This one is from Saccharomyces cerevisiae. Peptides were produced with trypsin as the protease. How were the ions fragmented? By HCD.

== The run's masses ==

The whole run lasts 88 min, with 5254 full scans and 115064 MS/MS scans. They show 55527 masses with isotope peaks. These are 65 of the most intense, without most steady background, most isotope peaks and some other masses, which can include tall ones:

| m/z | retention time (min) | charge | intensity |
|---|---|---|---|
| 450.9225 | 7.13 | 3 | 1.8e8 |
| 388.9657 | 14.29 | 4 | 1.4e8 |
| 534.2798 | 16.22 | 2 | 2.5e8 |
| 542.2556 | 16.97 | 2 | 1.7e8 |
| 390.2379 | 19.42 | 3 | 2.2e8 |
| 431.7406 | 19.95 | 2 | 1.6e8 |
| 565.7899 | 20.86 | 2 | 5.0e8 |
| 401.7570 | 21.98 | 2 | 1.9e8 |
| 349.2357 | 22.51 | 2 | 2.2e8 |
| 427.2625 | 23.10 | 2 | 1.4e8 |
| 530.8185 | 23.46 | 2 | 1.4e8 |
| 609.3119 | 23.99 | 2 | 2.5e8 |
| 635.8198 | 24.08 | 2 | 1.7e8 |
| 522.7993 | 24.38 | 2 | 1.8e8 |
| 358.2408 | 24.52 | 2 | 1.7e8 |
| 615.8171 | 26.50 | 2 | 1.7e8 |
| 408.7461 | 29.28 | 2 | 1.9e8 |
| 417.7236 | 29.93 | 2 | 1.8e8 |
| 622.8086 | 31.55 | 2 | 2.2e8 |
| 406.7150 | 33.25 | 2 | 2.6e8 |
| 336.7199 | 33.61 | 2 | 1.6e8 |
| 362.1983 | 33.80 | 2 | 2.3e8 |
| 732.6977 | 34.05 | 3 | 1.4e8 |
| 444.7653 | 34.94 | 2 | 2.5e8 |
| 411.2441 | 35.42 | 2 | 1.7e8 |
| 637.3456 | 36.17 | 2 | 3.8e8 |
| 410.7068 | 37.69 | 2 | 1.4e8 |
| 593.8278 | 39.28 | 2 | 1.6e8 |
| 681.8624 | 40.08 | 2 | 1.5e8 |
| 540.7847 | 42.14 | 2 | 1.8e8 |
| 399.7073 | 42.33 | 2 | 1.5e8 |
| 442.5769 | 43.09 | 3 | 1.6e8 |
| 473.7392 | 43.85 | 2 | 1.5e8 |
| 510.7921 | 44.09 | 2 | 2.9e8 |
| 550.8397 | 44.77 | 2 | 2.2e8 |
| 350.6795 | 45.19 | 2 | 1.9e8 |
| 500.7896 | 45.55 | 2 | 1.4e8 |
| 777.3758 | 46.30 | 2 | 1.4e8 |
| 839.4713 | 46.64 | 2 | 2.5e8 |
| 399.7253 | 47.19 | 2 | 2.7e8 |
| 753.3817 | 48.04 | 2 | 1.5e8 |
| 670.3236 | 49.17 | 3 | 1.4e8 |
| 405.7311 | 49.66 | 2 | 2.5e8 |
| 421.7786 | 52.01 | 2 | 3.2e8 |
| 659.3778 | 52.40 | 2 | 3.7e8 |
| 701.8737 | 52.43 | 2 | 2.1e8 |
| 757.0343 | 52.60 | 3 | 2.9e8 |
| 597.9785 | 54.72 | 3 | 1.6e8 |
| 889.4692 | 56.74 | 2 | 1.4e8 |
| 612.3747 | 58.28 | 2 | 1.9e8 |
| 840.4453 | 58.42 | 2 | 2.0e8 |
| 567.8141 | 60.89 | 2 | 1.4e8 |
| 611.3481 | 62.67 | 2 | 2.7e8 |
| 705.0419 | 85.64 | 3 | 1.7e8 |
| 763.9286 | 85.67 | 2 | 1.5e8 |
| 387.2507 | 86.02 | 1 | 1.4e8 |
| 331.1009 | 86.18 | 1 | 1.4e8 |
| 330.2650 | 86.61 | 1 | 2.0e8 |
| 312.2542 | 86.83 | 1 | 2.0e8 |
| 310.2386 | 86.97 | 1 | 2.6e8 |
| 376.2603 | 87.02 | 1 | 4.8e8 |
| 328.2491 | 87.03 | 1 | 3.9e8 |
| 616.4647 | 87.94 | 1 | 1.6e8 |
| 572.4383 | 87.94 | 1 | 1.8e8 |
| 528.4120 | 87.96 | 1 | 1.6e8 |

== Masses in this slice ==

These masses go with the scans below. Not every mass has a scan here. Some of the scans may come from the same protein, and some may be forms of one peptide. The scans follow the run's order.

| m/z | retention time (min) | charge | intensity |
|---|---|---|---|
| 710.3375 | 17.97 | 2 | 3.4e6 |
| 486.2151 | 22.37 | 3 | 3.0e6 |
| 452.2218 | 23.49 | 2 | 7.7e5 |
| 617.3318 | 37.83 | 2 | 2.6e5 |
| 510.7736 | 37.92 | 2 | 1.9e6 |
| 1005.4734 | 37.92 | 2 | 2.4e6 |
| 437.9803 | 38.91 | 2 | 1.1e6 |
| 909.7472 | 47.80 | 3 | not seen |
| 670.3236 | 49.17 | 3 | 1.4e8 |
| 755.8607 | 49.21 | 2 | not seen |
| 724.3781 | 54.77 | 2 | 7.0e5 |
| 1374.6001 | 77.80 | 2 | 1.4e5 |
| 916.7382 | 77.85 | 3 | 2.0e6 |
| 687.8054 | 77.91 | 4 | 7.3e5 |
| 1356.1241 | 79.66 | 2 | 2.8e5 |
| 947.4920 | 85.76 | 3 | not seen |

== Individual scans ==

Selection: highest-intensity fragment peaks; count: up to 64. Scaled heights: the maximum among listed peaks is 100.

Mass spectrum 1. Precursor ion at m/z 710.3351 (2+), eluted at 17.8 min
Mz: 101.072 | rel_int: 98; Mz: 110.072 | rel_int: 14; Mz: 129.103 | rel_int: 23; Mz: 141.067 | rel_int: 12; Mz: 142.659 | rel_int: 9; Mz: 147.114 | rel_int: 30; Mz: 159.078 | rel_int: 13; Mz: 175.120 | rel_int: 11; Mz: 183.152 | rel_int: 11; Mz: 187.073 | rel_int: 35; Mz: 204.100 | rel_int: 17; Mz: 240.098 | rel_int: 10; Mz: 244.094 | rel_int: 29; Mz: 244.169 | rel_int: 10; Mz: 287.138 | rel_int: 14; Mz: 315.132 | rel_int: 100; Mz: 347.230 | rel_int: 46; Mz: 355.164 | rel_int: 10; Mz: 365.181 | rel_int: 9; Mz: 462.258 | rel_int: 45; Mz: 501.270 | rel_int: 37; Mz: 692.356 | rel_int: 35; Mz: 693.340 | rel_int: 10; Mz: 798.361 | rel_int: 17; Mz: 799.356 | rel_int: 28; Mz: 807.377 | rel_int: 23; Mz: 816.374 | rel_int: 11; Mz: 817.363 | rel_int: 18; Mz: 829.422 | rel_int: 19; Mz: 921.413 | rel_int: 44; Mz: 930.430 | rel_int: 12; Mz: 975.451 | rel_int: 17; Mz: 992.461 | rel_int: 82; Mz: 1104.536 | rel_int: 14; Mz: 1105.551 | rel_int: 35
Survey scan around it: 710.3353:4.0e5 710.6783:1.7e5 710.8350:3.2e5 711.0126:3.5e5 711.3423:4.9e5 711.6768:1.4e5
Annotated peaks: y1+ +K (147.11) | y3+ +SI (347.23) | y4+ +N[Deamidated] (462.26) | y6+ +TE (692.36) | y7+ +D (807.38) | y8+ +N (921.41) | y9+ +A (992.46) | y10+ +L (1105.55) | b2+ +AD (187.07) | b3+ +Q (315.13) | y1-H2O+ (129.10) | a2+ (159.08) | a3+ (287.14) | DQ internal (244.09) | immonium Q (101.07)
Interpretation: ADQLANDTEN[Deamidated]SIK - 50% / ADQLANDTEN[Deamidated]SLK - 50%
These differ only by I and L, which have the same mass.
From: Import motor subunit, mitochondrial (SSC1, P0CS90) (or a close relative)

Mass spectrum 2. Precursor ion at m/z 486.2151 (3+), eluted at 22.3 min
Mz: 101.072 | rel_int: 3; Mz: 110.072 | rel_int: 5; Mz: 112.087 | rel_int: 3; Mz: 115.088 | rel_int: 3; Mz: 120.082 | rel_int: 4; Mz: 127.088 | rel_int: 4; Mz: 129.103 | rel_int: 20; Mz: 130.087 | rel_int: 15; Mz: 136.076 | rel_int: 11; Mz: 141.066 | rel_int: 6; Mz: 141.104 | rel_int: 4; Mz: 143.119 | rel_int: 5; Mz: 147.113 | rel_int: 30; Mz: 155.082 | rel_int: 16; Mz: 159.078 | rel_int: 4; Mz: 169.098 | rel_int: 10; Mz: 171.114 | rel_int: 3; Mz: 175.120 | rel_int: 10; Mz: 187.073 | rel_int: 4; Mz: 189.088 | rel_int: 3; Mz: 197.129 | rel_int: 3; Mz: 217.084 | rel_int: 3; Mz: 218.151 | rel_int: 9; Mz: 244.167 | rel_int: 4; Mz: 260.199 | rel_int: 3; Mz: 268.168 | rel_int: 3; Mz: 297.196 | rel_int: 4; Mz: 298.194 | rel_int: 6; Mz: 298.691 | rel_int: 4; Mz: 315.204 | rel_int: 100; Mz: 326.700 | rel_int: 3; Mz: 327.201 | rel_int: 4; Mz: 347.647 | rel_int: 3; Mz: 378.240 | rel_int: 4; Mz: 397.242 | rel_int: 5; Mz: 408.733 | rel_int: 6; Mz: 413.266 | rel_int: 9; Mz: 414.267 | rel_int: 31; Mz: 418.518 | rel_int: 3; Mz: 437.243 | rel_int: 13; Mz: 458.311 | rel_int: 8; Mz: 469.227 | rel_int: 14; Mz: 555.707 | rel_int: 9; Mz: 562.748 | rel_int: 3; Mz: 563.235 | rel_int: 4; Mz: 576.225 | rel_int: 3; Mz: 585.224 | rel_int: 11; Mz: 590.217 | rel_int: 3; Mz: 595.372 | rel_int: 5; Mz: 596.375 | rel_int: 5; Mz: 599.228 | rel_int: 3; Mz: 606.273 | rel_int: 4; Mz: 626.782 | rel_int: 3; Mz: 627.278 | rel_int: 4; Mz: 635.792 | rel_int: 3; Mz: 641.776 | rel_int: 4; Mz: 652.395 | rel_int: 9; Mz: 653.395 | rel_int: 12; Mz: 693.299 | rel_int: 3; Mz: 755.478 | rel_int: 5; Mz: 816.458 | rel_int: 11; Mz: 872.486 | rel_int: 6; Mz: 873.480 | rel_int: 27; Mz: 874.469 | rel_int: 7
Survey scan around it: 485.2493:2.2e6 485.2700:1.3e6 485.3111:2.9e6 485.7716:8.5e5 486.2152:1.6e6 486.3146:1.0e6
Annotated peaks: y1+ +K (147.11) | y2+ +I (260.20) | y11++ (635.79) | y12++ +D (693.30) | b2+ +AD (187.07) | y1-H2O+ (129.10) | y1-NH3+ (130.09) | y10-H2O++ (562.75) | y10-NH3++ (563.24) | y11-H2O++ (626.78) | y11-NH3++ (627.28) | a2+ (159.08) | immonium Q (101.07)
Interpretation: ADQLANDTENSIK, carrying a calcium ion in place of two protons (+37.947 Da) at an undetermined site - 20% / ADQLANDTENSLK with a calcium ion in place of two protons (+37.947 Da) (unlocalised) - 20%
These differ only by I and L, which have the same mass.
From: Import motor subunit, mitochondrial (SSC1, P0CS90) (or a close relative), if the peptide is right

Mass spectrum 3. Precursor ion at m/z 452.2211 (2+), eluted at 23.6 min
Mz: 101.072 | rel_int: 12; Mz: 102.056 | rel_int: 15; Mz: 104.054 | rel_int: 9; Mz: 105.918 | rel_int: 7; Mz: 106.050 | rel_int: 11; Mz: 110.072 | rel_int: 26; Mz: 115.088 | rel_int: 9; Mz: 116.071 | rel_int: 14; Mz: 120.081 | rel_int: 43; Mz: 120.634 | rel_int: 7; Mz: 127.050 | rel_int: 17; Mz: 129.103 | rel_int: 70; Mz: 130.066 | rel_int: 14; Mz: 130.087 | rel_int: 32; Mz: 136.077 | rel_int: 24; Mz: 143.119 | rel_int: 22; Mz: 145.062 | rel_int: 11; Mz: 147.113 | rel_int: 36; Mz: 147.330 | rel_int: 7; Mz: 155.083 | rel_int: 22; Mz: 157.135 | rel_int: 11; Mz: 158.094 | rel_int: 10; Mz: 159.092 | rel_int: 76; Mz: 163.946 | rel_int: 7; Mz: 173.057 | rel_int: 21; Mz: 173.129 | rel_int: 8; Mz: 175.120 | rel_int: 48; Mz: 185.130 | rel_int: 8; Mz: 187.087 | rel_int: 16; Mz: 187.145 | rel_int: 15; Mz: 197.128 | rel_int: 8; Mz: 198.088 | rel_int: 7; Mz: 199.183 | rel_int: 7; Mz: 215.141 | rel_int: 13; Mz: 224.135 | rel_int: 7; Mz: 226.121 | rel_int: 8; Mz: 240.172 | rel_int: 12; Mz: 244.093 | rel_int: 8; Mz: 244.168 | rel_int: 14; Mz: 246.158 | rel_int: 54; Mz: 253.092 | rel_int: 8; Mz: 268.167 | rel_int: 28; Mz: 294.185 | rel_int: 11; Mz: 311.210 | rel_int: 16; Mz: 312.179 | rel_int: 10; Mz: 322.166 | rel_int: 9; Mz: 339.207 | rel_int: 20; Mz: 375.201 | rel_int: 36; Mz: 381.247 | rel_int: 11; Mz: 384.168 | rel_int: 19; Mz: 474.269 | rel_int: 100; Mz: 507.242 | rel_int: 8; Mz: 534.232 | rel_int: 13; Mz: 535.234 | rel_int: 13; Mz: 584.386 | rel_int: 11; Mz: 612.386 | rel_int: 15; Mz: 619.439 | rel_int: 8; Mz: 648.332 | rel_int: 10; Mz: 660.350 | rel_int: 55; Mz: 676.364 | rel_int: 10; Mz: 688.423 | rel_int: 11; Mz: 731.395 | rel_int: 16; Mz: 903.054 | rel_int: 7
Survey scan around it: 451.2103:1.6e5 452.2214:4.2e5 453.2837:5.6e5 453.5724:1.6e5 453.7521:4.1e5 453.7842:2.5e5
Annotated peaks: y1+ +R (175.12) | y2+ +A (246.16) | y3+ +E (375.20) | y4+ +V (474.27) | y5+ +W (660.35) | y6+ +A (731.40) | b2+ +GD (173.06) | b3+ +A (244.09) | y1-NH3+ (158.09) | y5-NH3++ (322.17) | a2+ (145.06) | immonium E (102.06) | immonium W (159.09)
Interpretation: GDAWVEAR - 99%
From: Import motor subunit, mitochondrial (SSC1, P0CS90) (or a close relative)

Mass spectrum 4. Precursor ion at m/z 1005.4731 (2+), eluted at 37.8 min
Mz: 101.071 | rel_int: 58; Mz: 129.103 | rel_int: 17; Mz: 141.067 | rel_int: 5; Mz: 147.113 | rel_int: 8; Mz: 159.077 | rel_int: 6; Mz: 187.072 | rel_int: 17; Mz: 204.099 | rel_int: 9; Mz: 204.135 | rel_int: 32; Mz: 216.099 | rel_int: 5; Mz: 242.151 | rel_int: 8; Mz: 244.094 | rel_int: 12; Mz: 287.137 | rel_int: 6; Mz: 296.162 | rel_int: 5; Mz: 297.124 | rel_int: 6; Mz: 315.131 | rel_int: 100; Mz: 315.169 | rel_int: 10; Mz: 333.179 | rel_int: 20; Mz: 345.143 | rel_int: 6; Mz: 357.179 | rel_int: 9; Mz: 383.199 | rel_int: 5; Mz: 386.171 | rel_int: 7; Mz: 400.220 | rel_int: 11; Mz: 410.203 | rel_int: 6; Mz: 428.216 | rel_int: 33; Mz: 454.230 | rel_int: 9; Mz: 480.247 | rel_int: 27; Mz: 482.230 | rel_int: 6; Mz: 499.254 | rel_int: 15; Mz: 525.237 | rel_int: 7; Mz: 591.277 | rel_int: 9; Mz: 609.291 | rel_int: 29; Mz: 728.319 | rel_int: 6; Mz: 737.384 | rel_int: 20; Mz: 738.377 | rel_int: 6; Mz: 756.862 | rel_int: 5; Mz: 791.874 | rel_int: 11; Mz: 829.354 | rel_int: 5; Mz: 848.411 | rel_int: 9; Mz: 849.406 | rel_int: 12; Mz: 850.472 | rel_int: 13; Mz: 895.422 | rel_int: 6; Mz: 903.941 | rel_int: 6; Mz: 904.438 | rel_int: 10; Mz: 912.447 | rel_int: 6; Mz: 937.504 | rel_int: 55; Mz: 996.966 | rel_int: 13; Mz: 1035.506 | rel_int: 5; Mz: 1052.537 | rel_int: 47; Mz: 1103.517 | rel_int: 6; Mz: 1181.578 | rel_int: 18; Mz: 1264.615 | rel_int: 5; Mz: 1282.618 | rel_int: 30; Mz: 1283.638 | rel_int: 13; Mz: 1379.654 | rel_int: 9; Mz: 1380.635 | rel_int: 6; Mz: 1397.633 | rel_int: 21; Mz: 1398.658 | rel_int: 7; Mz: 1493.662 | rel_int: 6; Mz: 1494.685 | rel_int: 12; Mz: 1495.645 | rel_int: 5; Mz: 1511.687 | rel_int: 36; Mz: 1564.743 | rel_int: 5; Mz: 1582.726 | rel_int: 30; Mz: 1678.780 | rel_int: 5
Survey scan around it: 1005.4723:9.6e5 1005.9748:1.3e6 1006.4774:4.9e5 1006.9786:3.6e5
Annotated peaks: y1+ +K (147.11) | y2+ +G (204.14) | y3+ +E (333.18) | y4+ +F (480.25) | y5+ +E (609.29) | y6+ +K (737.38) | y7+ +I (850.47) | y8+ +S (937.50) | y9+ +N[Deamidated] (1052.54) | y10+ +E (1181.58) | y11+ +T (1282.62) | y12+ +D (1397.63) | y13+ +N (1511.69) | y14+ +A (1582.73) | y14++ (791.87) | y15++ +L (848.41) | y16++ +Q (912.45) | b2+ +AD (187.07) | b3+ +Q (315.13) | b4+ +L (428.22) | b5+ +A (499.25) | b7+ +ND (728.32) | y1-H2O+ (129.10) | y3-H2O+ (315.17) | y9-NH3+ (1035.51) | y11-H2O+ (1264.62) | y12-H2O+ (1379.65) | y12-NH3+ (1380.64) | y13-H2O+ (1493.66) | y13-NH3+ (1494.69) | y15-NH3+ (1678.78) | b3-H2O+ (297.12) | b4-H2O+ (410.20) | b5-NH3+ (482.23) | a2+ (159.08) | a3+ (287.14) | a4+ (400.22) | precursor-NH3++ (996.97) | DQ-CO internal (216.10) | QL internal (242.15) | DQ internal (244.09) | DQL internal (357.18) | immonium Q (101.07)
Interpretation: ADQLANDTEN[Deamidated]SIKEFEGK - 50% / ADQLANDTEN[Deamidated]SLKEFEGK - 50%
These differ only by I and L, which have the same mass.
From: Import motor subunit, mitochondrial (SSC1, P0CS90) (or a close relative)

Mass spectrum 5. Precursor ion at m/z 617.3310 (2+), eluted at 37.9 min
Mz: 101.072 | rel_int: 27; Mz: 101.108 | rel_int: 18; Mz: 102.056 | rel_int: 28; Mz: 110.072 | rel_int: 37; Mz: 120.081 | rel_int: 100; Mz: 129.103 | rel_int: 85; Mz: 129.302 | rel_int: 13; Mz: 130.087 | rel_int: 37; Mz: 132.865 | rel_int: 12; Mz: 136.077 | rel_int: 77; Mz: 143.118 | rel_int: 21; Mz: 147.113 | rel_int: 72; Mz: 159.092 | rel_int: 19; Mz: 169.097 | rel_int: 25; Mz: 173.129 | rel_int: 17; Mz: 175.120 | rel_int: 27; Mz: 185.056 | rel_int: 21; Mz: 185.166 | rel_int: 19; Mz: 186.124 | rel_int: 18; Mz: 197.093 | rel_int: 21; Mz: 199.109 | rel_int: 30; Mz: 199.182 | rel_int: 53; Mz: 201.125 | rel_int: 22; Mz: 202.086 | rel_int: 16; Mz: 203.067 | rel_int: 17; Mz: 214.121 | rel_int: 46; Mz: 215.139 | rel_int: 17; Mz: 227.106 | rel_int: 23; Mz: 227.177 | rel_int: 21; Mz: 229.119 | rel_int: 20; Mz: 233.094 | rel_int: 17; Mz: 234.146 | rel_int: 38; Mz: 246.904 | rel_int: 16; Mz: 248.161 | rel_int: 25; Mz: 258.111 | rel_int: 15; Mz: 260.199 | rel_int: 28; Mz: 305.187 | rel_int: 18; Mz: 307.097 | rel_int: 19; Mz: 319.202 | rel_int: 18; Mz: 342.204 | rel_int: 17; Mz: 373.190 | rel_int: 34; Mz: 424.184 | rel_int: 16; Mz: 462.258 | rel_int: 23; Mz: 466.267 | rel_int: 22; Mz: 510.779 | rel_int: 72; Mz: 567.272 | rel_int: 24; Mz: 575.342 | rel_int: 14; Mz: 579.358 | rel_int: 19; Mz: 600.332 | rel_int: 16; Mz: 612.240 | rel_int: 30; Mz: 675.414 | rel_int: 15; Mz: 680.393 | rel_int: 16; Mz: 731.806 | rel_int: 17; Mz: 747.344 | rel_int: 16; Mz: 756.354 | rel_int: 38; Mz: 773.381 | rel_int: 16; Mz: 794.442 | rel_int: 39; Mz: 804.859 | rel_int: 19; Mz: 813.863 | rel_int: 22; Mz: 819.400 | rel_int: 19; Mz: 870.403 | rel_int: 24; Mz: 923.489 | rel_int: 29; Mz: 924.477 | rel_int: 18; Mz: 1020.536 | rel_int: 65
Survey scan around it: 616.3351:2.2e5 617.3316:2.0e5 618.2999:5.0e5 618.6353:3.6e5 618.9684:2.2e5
Annotated peaks: y1+ +K (147.11) | y2+ +T (248.16) | y3+ +A (319.20) | y4+ +F (466.27) | y5+ +L (579.36) | y6+ +T (680.39) | y7+ +N (794.44) | y8+ +E (923.49) | y9+ +P (1020.54) | y9++ (510.78) | b2+ +VN (214.12) | y1-H2O+ (129.10) | y1-NH3+ (130.09) | b2-NH3+ (197.09) | a2+ (186.12) | immonium K (101.11) | immonium E (102.06) | immonium F (120.08)
Interpretation: VNPENTLFATK - 99%
From: Import motor subunit, mitochondrial (SSC1, P0CS90)

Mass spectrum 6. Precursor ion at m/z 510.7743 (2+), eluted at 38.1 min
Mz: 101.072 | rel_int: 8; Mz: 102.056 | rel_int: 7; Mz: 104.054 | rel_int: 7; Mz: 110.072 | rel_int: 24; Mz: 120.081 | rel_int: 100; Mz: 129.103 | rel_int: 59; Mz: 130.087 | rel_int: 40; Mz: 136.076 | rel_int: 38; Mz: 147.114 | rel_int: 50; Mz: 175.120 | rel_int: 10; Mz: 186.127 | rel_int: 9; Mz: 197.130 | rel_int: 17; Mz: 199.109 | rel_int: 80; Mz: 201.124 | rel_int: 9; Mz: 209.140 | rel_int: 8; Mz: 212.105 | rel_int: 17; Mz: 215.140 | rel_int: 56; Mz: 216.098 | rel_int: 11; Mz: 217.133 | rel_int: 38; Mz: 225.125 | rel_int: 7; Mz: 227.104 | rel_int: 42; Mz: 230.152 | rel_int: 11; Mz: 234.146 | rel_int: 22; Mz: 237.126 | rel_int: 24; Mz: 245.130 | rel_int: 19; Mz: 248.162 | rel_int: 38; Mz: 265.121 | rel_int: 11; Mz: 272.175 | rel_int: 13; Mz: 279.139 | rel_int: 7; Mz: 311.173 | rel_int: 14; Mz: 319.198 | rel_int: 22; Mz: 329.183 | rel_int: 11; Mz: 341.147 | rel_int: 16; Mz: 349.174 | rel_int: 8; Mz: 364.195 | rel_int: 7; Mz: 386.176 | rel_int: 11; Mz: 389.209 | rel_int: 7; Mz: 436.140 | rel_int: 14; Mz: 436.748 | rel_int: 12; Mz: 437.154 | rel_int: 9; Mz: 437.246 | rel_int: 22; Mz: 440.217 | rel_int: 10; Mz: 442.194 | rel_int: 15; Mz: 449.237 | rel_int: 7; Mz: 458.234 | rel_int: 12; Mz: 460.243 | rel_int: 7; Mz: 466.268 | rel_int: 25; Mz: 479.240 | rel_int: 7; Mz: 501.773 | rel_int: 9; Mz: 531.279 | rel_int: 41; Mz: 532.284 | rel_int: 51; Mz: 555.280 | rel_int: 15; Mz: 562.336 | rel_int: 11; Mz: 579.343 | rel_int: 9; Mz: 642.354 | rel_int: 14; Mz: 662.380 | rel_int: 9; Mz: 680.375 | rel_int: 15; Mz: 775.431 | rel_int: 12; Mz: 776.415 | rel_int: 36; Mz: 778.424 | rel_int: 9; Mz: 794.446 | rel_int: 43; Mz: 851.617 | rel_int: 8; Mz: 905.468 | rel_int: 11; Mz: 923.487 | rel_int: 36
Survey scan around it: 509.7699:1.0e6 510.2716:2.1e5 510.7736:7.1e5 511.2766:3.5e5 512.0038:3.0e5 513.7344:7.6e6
Compared with scan 5, this peptide measures about 213.11 Da lighter. The peaks in common include scan 5's y1+, y2+, y3+, y4+, y7+ and y8+.
Annotated peaks: y1+ +K (147.11) | y2+ +T (248.16) | y3+ +A (319.20) | y4+ +F (466.27) | y7+ +NTL (794.45) | y8+ +E (923.49) | b2+ +PE (227.10) | b3+ +N (341.15) | b4+ +T (442.19) | b5+ +L (555.28) | y1-H2O+ (129.10) | y1-NH3+ (130.09) | y2-H2O+ (230.15) | y4-NH3+ (449.24) | y4-NH3++ (225.13) | y7-NH3++ (389.21) | y8-H2O+ (905.47) | a2+ (199.11) | precursor-H2O++ (501.77) | TL-H2O internal (197.13) | TL internal (215.14) | NT internal (216.10) | NTL-H2O internal (311.17) | NTL internal (329.18) | immonium E (102.06) | immonium F (120.08)
Interpretation: PENTLFATK - 99%
From: Import motor subunit, mitochondrial (SSC1, P0CS90)

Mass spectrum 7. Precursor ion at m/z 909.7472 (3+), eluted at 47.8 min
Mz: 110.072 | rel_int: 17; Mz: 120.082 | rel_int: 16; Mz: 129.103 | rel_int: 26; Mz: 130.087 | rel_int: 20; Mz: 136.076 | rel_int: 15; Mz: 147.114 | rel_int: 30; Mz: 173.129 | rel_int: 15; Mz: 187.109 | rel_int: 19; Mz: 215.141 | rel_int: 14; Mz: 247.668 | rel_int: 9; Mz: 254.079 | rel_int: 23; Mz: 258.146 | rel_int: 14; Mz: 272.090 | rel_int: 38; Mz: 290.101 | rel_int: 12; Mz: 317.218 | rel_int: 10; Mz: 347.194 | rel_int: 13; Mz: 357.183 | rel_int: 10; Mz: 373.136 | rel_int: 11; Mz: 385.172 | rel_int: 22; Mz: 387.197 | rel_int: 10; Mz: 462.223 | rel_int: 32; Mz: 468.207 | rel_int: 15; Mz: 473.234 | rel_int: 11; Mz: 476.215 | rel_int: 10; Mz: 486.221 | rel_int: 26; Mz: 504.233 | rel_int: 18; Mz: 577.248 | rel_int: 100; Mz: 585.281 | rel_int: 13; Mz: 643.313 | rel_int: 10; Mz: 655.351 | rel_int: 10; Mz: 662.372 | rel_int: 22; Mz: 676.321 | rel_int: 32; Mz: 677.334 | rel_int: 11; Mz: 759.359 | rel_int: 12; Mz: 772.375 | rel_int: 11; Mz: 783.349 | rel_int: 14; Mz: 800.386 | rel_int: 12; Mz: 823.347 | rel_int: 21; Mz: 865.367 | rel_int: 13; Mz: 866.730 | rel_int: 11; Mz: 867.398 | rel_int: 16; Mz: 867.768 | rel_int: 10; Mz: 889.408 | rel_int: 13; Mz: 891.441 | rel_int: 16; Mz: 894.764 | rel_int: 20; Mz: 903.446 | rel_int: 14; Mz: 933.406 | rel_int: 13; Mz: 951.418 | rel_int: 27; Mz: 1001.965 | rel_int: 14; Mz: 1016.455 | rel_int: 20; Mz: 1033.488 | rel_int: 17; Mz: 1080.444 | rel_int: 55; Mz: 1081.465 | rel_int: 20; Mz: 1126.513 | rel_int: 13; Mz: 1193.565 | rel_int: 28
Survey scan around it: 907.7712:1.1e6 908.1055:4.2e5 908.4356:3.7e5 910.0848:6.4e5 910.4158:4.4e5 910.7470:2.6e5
Annotated peaks: y1+ +K (147.11) | y3+ +AE (347.19) | y4+ +D (462.22) | y5+ +N[Deamidated] (577.25) | y6+ +V (676.32) | y7+ +M[Oxidation] (823.35) | y8+ +Q (951.42) | y8++ (476.22) | y9+ +E (1080.44) | y10+ +I (1193.57) | y13++ +ENE (783.35) | b3+ +DSS (290.10) | b5+ +IT (504.23) | y1-H2O+ (129.10) | y1-NH3+ (130.09) | y2-H2O+ (258.15) | y7-CH4SO+ (759.36) | y8-H2O+ (933.41) | y9-CH4SO+ (1016.46) | b3-H2O+ (272.09) | b4-H2O+ (385.17) | b5-H2O+ (486.22) | b6-H2O+ (585.28) | b9-H2O+ (800.39) | IT internal (215.14) | ENE internal (373.14)
Interpretation: DSSITVAGSSGLSENEIEQM[Oxidation]VN[Deamidated]DAEK - 90%
From: Import motor subunit, mitochondrial (SSC1, P0CS90)

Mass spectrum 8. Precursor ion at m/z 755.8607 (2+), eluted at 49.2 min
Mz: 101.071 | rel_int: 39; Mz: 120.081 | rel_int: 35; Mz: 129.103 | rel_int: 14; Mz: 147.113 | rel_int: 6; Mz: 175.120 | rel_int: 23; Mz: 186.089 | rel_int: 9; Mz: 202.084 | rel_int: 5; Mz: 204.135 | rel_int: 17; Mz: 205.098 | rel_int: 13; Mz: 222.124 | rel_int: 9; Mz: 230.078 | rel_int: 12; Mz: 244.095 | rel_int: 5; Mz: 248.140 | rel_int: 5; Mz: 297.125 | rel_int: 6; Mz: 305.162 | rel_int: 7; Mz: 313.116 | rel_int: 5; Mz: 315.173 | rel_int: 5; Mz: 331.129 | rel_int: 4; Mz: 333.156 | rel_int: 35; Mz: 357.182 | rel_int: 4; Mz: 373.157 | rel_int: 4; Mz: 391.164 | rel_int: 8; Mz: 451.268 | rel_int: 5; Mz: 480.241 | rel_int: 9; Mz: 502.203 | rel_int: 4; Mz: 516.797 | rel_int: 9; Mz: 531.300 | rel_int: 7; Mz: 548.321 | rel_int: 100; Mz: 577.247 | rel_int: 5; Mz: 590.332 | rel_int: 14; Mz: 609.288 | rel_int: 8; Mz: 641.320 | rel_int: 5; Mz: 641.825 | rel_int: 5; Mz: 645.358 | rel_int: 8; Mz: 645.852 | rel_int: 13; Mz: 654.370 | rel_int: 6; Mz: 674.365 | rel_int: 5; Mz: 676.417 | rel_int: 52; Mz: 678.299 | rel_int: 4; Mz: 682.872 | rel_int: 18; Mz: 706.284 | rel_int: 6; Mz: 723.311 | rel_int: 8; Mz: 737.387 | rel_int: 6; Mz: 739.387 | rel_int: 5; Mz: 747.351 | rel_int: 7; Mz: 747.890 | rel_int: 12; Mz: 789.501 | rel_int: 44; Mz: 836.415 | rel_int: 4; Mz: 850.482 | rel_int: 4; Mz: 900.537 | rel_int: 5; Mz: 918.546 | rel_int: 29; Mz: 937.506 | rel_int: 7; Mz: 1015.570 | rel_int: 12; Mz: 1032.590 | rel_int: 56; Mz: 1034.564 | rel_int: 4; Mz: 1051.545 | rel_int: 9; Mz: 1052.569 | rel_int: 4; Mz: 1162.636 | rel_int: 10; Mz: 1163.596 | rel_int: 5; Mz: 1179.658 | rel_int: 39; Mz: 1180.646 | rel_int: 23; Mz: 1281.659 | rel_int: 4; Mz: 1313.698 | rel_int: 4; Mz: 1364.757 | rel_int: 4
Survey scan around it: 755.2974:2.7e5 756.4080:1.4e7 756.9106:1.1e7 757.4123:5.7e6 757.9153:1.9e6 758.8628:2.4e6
Annotated peaks: y1+ +K (147.11) | y2+ +G (204.14) | y4+ +FE (480.24) | y5+ +E (609.29) | y6+ +K (737.39) | y7+ +I (850.48) | y8+ +S (937.51) | y9+ +N (1051.55) | y11++ +TE (641.32) | b2+ +ND (230.08) | b3+ +T (331.13) | y1-H2O+ (129.10) | b3-H2O+ (313.12) | a2+ (202.08) | precursor-NH3++ (747.35) | immonium F (120.08) | y11++ 13C (641.83)
Interpretation: NDTENSIKEFEGK - 50% / NDTENSLKEFEGK - 50%
These differ only by I and L, which have the same mass.
From: Import motor subunit, mitochondrial (SSC1, P0CS90) (or a close relative)

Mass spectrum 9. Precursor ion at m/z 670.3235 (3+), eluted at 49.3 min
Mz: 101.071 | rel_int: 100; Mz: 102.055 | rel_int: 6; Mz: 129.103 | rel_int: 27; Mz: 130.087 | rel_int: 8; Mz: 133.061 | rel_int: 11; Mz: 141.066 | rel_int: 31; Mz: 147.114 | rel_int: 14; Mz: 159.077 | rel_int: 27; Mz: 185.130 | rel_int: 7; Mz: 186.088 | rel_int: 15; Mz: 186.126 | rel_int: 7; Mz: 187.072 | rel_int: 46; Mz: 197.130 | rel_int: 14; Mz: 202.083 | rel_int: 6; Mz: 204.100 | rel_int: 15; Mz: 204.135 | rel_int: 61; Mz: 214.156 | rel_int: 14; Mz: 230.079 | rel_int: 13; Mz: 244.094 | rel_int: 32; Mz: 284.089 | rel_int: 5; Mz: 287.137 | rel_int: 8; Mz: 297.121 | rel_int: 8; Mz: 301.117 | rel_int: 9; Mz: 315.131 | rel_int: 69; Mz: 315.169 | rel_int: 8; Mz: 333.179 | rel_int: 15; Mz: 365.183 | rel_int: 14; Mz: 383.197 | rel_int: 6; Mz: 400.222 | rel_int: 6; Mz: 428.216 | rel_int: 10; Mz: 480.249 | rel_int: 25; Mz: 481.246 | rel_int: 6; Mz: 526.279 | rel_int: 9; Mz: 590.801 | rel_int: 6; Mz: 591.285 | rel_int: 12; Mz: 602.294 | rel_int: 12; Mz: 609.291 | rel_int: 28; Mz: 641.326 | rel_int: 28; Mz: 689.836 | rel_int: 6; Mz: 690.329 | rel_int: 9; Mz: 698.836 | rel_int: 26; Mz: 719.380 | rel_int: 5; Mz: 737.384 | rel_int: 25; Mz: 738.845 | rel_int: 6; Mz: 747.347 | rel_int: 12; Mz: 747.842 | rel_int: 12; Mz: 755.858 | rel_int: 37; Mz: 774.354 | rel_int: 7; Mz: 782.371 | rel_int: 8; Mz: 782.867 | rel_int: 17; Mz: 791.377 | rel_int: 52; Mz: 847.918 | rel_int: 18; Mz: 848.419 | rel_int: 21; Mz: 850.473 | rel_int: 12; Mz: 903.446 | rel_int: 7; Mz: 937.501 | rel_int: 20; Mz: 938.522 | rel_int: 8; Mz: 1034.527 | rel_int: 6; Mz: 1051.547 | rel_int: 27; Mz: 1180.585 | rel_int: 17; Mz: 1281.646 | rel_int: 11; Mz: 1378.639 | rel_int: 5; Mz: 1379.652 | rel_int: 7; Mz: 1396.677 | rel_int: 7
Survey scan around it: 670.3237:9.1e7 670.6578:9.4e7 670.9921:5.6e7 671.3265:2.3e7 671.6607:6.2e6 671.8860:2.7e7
Annotated peaks: y1+ +K (147.11) | y2+ +G (204.14) | y3+ +E (333.18) | y4+ +F (480.25) | y5+ +E (609.29) | y6+ +K (737.38) | y7+ +L (850.47) | y8+ +S (937.50) | y9+ +N (1051.55) | y9++ (526.28) | y10+ +E (1180.59) | y10++ (590.80) | y11+ +T (1281.65) | y11++ (641.33) | y12+ +D (1396.68) | y12++ (698.84) | y13++ +N (755.86) | y14++ +A (791.38) | y15++ +L (847.92) | b2+ +AD (187.07) | b3+ +Q (315.13) | b4+ +L (428.22) | y1-H2O+ (129.10) | y1-NH3+ (130.09) | y2-H2O+ (186.13) | y3-H2O+ (315.17) | y5-H2O+ (591.29) | y6-H2O+ (719.38) | y9-NH3+ (1034.53) | y12-NH3+ (1379.65) | y12-H2O++ (689.84) | y12-NH3++ (690.33) | y13-NH3++ (747.35) | y14-H2O++ (782.37) | y14-NH3++ (782.87) | b3-H2O+ (297.12) | b5-H2O+ (481.25) | a2+ (159.08) | a3+ (287.14) | a4+ (400.22) | LA internal (185.13) | AN internal (186.09) | NS internal (202.08) | ND internal (230.08) | DQ internal (244.09) | AND internal (301.12) | immonium Q (101.07) | immonium E (102.06) | y13-NH3++ 13C (747.84) | y15++ 13C (848.42)
Interpretation: ADQLANDTENSLKEFEGK - 80% / ADQLANDTENSIKEFEGK - 20%
These differ only by I and L, which have the same mass.
From: Import motor subunit, mitochondrial (SSC1, P0CS90) (or a close relative)

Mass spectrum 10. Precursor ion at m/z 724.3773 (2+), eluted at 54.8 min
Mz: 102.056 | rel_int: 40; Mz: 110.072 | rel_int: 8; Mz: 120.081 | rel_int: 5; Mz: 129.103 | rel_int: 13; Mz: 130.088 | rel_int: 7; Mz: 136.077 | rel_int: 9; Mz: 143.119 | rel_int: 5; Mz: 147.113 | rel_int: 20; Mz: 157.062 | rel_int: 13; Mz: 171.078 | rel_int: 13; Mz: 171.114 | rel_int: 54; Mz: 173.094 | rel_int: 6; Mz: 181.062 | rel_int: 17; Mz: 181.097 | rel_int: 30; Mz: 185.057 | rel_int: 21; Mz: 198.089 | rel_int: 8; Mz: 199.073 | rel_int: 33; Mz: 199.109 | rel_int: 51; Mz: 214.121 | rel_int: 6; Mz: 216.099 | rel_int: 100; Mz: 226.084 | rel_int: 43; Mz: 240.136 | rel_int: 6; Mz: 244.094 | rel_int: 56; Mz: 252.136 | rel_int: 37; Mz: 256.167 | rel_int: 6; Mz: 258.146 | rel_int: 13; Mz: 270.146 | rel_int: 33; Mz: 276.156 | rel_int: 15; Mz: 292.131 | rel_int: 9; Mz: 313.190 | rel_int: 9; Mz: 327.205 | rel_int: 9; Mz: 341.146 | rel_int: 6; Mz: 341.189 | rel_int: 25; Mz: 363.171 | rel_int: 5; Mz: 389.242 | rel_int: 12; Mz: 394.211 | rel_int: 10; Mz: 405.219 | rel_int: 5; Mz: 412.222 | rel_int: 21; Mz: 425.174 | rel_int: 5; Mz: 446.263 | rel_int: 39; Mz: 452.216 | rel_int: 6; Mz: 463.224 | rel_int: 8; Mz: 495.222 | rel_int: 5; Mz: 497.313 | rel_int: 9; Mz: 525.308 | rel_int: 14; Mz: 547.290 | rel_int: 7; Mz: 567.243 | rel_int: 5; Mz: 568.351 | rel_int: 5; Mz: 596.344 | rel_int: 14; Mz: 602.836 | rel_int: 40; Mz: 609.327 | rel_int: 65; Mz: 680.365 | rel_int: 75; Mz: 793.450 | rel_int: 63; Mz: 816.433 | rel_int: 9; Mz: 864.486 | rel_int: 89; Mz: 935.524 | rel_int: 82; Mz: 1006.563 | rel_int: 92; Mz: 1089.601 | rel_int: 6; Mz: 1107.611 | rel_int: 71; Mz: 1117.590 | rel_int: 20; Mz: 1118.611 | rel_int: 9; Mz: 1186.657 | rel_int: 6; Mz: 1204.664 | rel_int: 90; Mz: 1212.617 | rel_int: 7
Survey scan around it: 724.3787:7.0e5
Annotated peaks: y1+ +K (147.11) | y2+ +E (276.16) | y3+ +L (389.24) | y4+ +G (446.26) | y5+ +Y (609.33) | y6+ +A (680.37) | y7+ +L (793.45) | y8+ +A (864.49) | y9+ +A (935.52) | y10+ +A (1006.56) | y11+ +T (1107.61) | y12+ +P (1204.66) | y12++ (602.84) | b2+ +NE (244.09) | b3+ +P (341.15) | y1-H2O+ (129.10) | y1-NH3+ (130.09) | y2-H2O+ (258.15) | y11-H2O+ (1089.60) | y12-H2O+ (1186.66) | b2-H2O+ (226.08) | b5-H2O+ (495.22) | b6-NH3+ (567.24) | a2+ (216.10) | GL-CO internal (143.12) | GL internal (171.11) | TA internal (173.09) | PT-H2O internal (181.10) | PT internal (199.11) | AAA internal (214.12) | PTA-H2O internal (252.14) | AAL internal (256.17) | PTA internal (270.15) | AYG internal (292.13) | AAAL internal (327.21) | LAYG internal (405.22) | PTAAA internal (412.22) | YGLE internal (463.22) | PTAAAL internal (525.31) | immonium E (102.06) | immonium Y (136.08)
Interpretation: NEPTAAALAYGLEK - 99%
From: Import motor subunit, mitochondrial (SSC1, P0CS90)

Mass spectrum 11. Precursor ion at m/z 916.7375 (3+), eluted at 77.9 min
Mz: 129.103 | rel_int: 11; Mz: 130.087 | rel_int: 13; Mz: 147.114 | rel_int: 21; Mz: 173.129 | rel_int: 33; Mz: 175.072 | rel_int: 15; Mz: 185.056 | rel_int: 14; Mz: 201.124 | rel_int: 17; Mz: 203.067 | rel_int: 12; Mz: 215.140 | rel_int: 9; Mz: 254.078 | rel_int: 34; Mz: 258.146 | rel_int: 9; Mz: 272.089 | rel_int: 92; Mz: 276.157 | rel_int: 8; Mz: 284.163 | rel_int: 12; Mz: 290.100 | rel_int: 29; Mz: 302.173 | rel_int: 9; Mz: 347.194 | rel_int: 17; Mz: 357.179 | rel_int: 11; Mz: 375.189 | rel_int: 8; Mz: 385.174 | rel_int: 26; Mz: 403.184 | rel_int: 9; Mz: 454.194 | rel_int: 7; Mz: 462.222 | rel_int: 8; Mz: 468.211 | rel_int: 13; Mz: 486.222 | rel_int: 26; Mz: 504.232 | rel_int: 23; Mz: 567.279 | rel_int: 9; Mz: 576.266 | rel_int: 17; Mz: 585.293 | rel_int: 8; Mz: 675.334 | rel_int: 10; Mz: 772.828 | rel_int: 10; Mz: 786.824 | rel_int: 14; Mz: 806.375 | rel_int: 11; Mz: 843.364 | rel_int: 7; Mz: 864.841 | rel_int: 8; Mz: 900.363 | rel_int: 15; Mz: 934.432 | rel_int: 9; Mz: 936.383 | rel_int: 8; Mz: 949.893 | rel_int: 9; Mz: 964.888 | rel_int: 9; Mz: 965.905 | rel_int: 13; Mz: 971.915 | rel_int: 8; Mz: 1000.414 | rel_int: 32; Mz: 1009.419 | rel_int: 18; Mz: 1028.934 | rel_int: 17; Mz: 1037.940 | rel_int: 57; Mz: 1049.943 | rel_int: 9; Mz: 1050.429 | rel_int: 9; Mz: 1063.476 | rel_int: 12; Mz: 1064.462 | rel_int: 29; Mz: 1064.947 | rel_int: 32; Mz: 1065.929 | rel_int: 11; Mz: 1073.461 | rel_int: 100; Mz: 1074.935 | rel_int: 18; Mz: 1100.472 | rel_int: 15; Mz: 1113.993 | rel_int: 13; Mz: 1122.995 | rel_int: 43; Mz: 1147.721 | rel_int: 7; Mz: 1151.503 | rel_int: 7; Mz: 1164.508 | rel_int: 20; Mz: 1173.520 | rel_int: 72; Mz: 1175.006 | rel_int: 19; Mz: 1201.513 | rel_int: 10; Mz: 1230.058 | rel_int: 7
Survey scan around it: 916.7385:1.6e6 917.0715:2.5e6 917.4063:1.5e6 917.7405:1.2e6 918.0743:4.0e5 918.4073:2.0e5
Relative to scan 7, the neutral mass is about 20.97 Da heavier. Recurring here: that scan's b3+, b5+, y1+, y3+ and y4+.
Annotated peaks: y1+ +K (147.11) | y2+ +E (276.16) | y3+ +A (347.19) | y4+ +D (462.22) | y5+ +N (576.27) | y6+ +V (675.33) | y7+ +M (806.38) | y8+ +Q (934.43) | y9+ +E (1063.48) | y17++ (965.91) | y18++ +S (1009.42) | y19++ +G (1037.94) | y20++ +A (1073.46) | y21++ +V (1123.00) | y22++ +T (1173.52) | y23++ +I (1230.06) | b2+ +DS (203.07) | b3+ +S (290.10) | b4+ +I (403.18) | b5+ +T (504.23) | y1-H2O+ (129.10) | y1-NH3+ (130.09) | y2-H2O+ (258.15) | y18-H2O++ (1000.41) | y19-H2O++ (1028.93) | y20-NH3++ (1064.95) | y21-H2O++ (1113.99) | y22-H2O++ (1164.51) | b2-H2O+ (185.06) | b3-H2O+ (272.09) | b4-H2O+ (385.17) | b5-H2O+ (486.22) | b6-H2O+ (585.29) | a2+ (175.07) | a4+ (375.19) | SI-CO internal (173.13) | SI internal (201.12) | IT internal (215.14) | SIT-H2O internal (284.16) | SIT internal (302.17)
Interpretation: DSSITVAGSSGLSENEIEQMVNDAEK plus a calcium ion in place of two protons (+37.947 Da), site not determined - 90%
From: Import motor subunit, mitochondrial (SSC1, P0CS90)

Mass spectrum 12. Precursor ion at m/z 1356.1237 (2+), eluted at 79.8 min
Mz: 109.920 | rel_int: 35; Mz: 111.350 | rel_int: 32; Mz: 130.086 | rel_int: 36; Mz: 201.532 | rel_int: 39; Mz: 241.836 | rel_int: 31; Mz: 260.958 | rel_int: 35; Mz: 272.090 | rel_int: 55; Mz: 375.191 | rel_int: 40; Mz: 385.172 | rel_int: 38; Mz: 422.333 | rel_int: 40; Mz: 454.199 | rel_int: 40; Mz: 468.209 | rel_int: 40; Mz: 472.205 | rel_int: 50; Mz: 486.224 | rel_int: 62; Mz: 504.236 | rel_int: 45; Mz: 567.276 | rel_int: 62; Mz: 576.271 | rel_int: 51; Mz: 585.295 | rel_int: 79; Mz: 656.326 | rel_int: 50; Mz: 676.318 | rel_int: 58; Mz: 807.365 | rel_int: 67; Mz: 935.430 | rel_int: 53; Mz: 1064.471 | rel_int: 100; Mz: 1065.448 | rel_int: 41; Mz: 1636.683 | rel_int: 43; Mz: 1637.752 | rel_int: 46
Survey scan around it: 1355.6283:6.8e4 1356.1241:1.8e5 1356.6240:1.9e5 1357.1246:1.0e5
Annotated peaks: -
Interpretation: no peptide assigned

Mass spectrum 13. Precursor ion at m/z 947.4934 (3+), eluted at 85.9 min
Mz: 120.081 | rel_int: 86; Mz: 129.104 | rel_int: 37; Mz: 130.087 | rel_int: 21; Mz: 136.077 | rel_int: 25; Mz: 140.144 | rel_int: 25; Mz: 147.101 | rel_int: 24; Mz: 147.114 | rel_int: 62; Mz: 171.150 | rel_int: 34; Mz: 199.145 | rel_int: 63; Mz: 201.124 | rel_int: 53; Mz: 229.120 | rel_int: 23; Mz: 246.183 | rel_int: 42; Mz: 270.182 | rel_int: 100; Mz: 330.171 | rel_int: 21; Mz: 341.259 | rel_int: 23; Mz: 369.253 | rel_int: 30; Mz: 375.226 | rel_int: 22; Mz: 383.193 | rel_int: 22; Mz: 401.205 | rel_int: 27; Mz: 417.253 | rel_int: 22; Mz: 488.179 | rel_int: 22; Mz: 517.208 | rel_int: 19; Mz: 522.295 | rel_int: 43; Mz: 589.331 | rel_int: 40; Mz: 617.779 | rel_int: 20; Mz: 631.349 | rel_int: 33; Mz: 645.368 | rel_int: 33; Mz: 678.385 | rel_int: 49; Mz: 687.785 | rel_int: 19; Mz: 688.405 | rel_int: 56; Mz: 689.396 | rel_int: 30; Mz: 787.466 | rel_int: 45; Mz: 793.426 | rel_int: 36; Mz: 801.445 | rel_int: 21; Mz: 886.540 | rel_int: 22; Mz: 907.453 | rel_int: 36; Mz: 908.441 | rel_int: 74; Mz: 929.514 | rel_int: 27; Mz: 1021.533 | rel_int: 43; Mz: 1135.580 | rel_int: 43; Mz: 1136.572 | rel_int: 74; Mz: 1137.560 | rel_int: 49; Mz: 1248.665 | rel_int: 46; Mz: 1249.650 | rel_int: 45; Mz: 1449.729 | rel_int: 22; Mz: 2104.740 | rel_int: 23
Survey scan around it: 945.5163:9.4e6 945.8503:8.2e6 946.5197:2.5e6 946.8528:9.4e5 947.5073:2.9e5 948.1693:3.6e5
Annotated peaks: y1+ +K (147.11) | y2+ +V (246.18) | y3+ +E (375.23) | y4+ +F (522.30) | y6+ +GV (678.39) | y7+ +N[Deamidated] (793.43) | y8+ +D (908.44) | y9+ +I (1021.53) | y10+ +D (1136.57) | y11+ +L (1249.65) | y13+ +SI (1449.73) | b2+ +VV (199.15) | b3+ +A (270.18) | b4+ +V (369.25) | b6+ +FD (631.35) | b8+ +LG (801.45) | y1-H2O+ (129.10) | y1-NH3+ (130.09) | a2+ (171.15) | a4+ (341.26) | IS internal (201.12) | DL internal (229.12) | VAVF internal (417.25) | immonium F (120.08)
Interpretation: VVAVFDLGGGTFDISILDIDN[Deamidated]GVFEVK - 99%
From: Import motor subunit, mitochondrial (SSC1, P0CS90)

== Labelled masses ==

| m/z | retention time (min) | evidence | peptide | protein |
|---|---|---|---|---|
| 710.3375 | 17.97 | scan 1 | ADQLANDTEN[Deamidated]SIK (I or L uncertain) | SSC1 (or a close relative) |
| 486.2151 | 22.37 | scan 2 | ADQLANDTENSIK and a calcium ion in place of two protons (+37.947 Da), position not fixed by the fragments (only a guess) | SSC1 (or a close relative), if the peptide is right |
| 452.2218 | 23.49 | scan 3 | GDAWVEAR | SSC1 (or a close relative) |
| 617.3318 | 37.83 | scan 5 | VNPENTLFATK | SSC1 |
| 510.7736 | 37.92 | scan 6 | PENTLFATK | SSC1 |
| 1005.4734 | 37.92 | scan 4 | ADQLANDTEN[Deamidated]SIKEFEGK (I or L uncertain) | SSC1 (or a close relative) |
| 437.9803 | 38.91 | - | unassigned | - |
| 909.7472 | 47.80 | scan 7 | DSSITVAGSSGLSENEIEQM[Oxidation]VN[Deamidated]DAEK | SSC1 |
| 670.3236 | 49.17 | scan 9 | ADQLANDTENSLKEFEGK (I or L uncertain) | SSC1 (or a close relative) |
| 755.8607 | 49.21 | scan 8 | NDTENSIKEFEGK (I or L uncertain) | SSC1 (or a close relative) |
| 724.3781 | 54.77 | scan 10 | NEPTAAALAYGLEK | SSC1 |
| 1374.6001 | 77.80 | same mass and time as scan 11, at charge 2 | DSSITVAGSSGLSENEIEQMVNDAEK with a calcium ion in place of two protons (+37.947 Da) (unlocalised) | SSC1 |
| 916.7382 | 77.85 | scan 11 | DSSITVAGSSGLSENEIEQMVNDAEK plus a calcium ion in place of two protons (+37.947 Da), site not determined | SSC1 |
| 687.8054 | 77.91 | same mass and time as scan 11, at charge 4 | DSSITVAGSSGLSENEIEQMVNDAEK, carrying a calcium ion in place of two protons (+37.947 Da) at an undetermined site | SSC1 |
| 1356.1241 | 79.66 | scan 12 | unassigned | - |
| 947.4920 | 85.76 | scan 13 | VVAVFDLGGGTFDISILDIDN[Deamidated]GVFEVK | SSC1 |

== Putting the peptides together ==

- Scans 1, 3, 4, 5, 6, 7, 8, 9, 10, 11 and 13: 10 peptides of Import motor subunit, mitochondrial (SSC1, P0CS90). These scans cover residues 88-98, 127-134, 198-211, 216-242, 519-544 and 562-579 of its 654 residues. 5 of the peptides could also come from a close relative. Scan 2 may belong here too.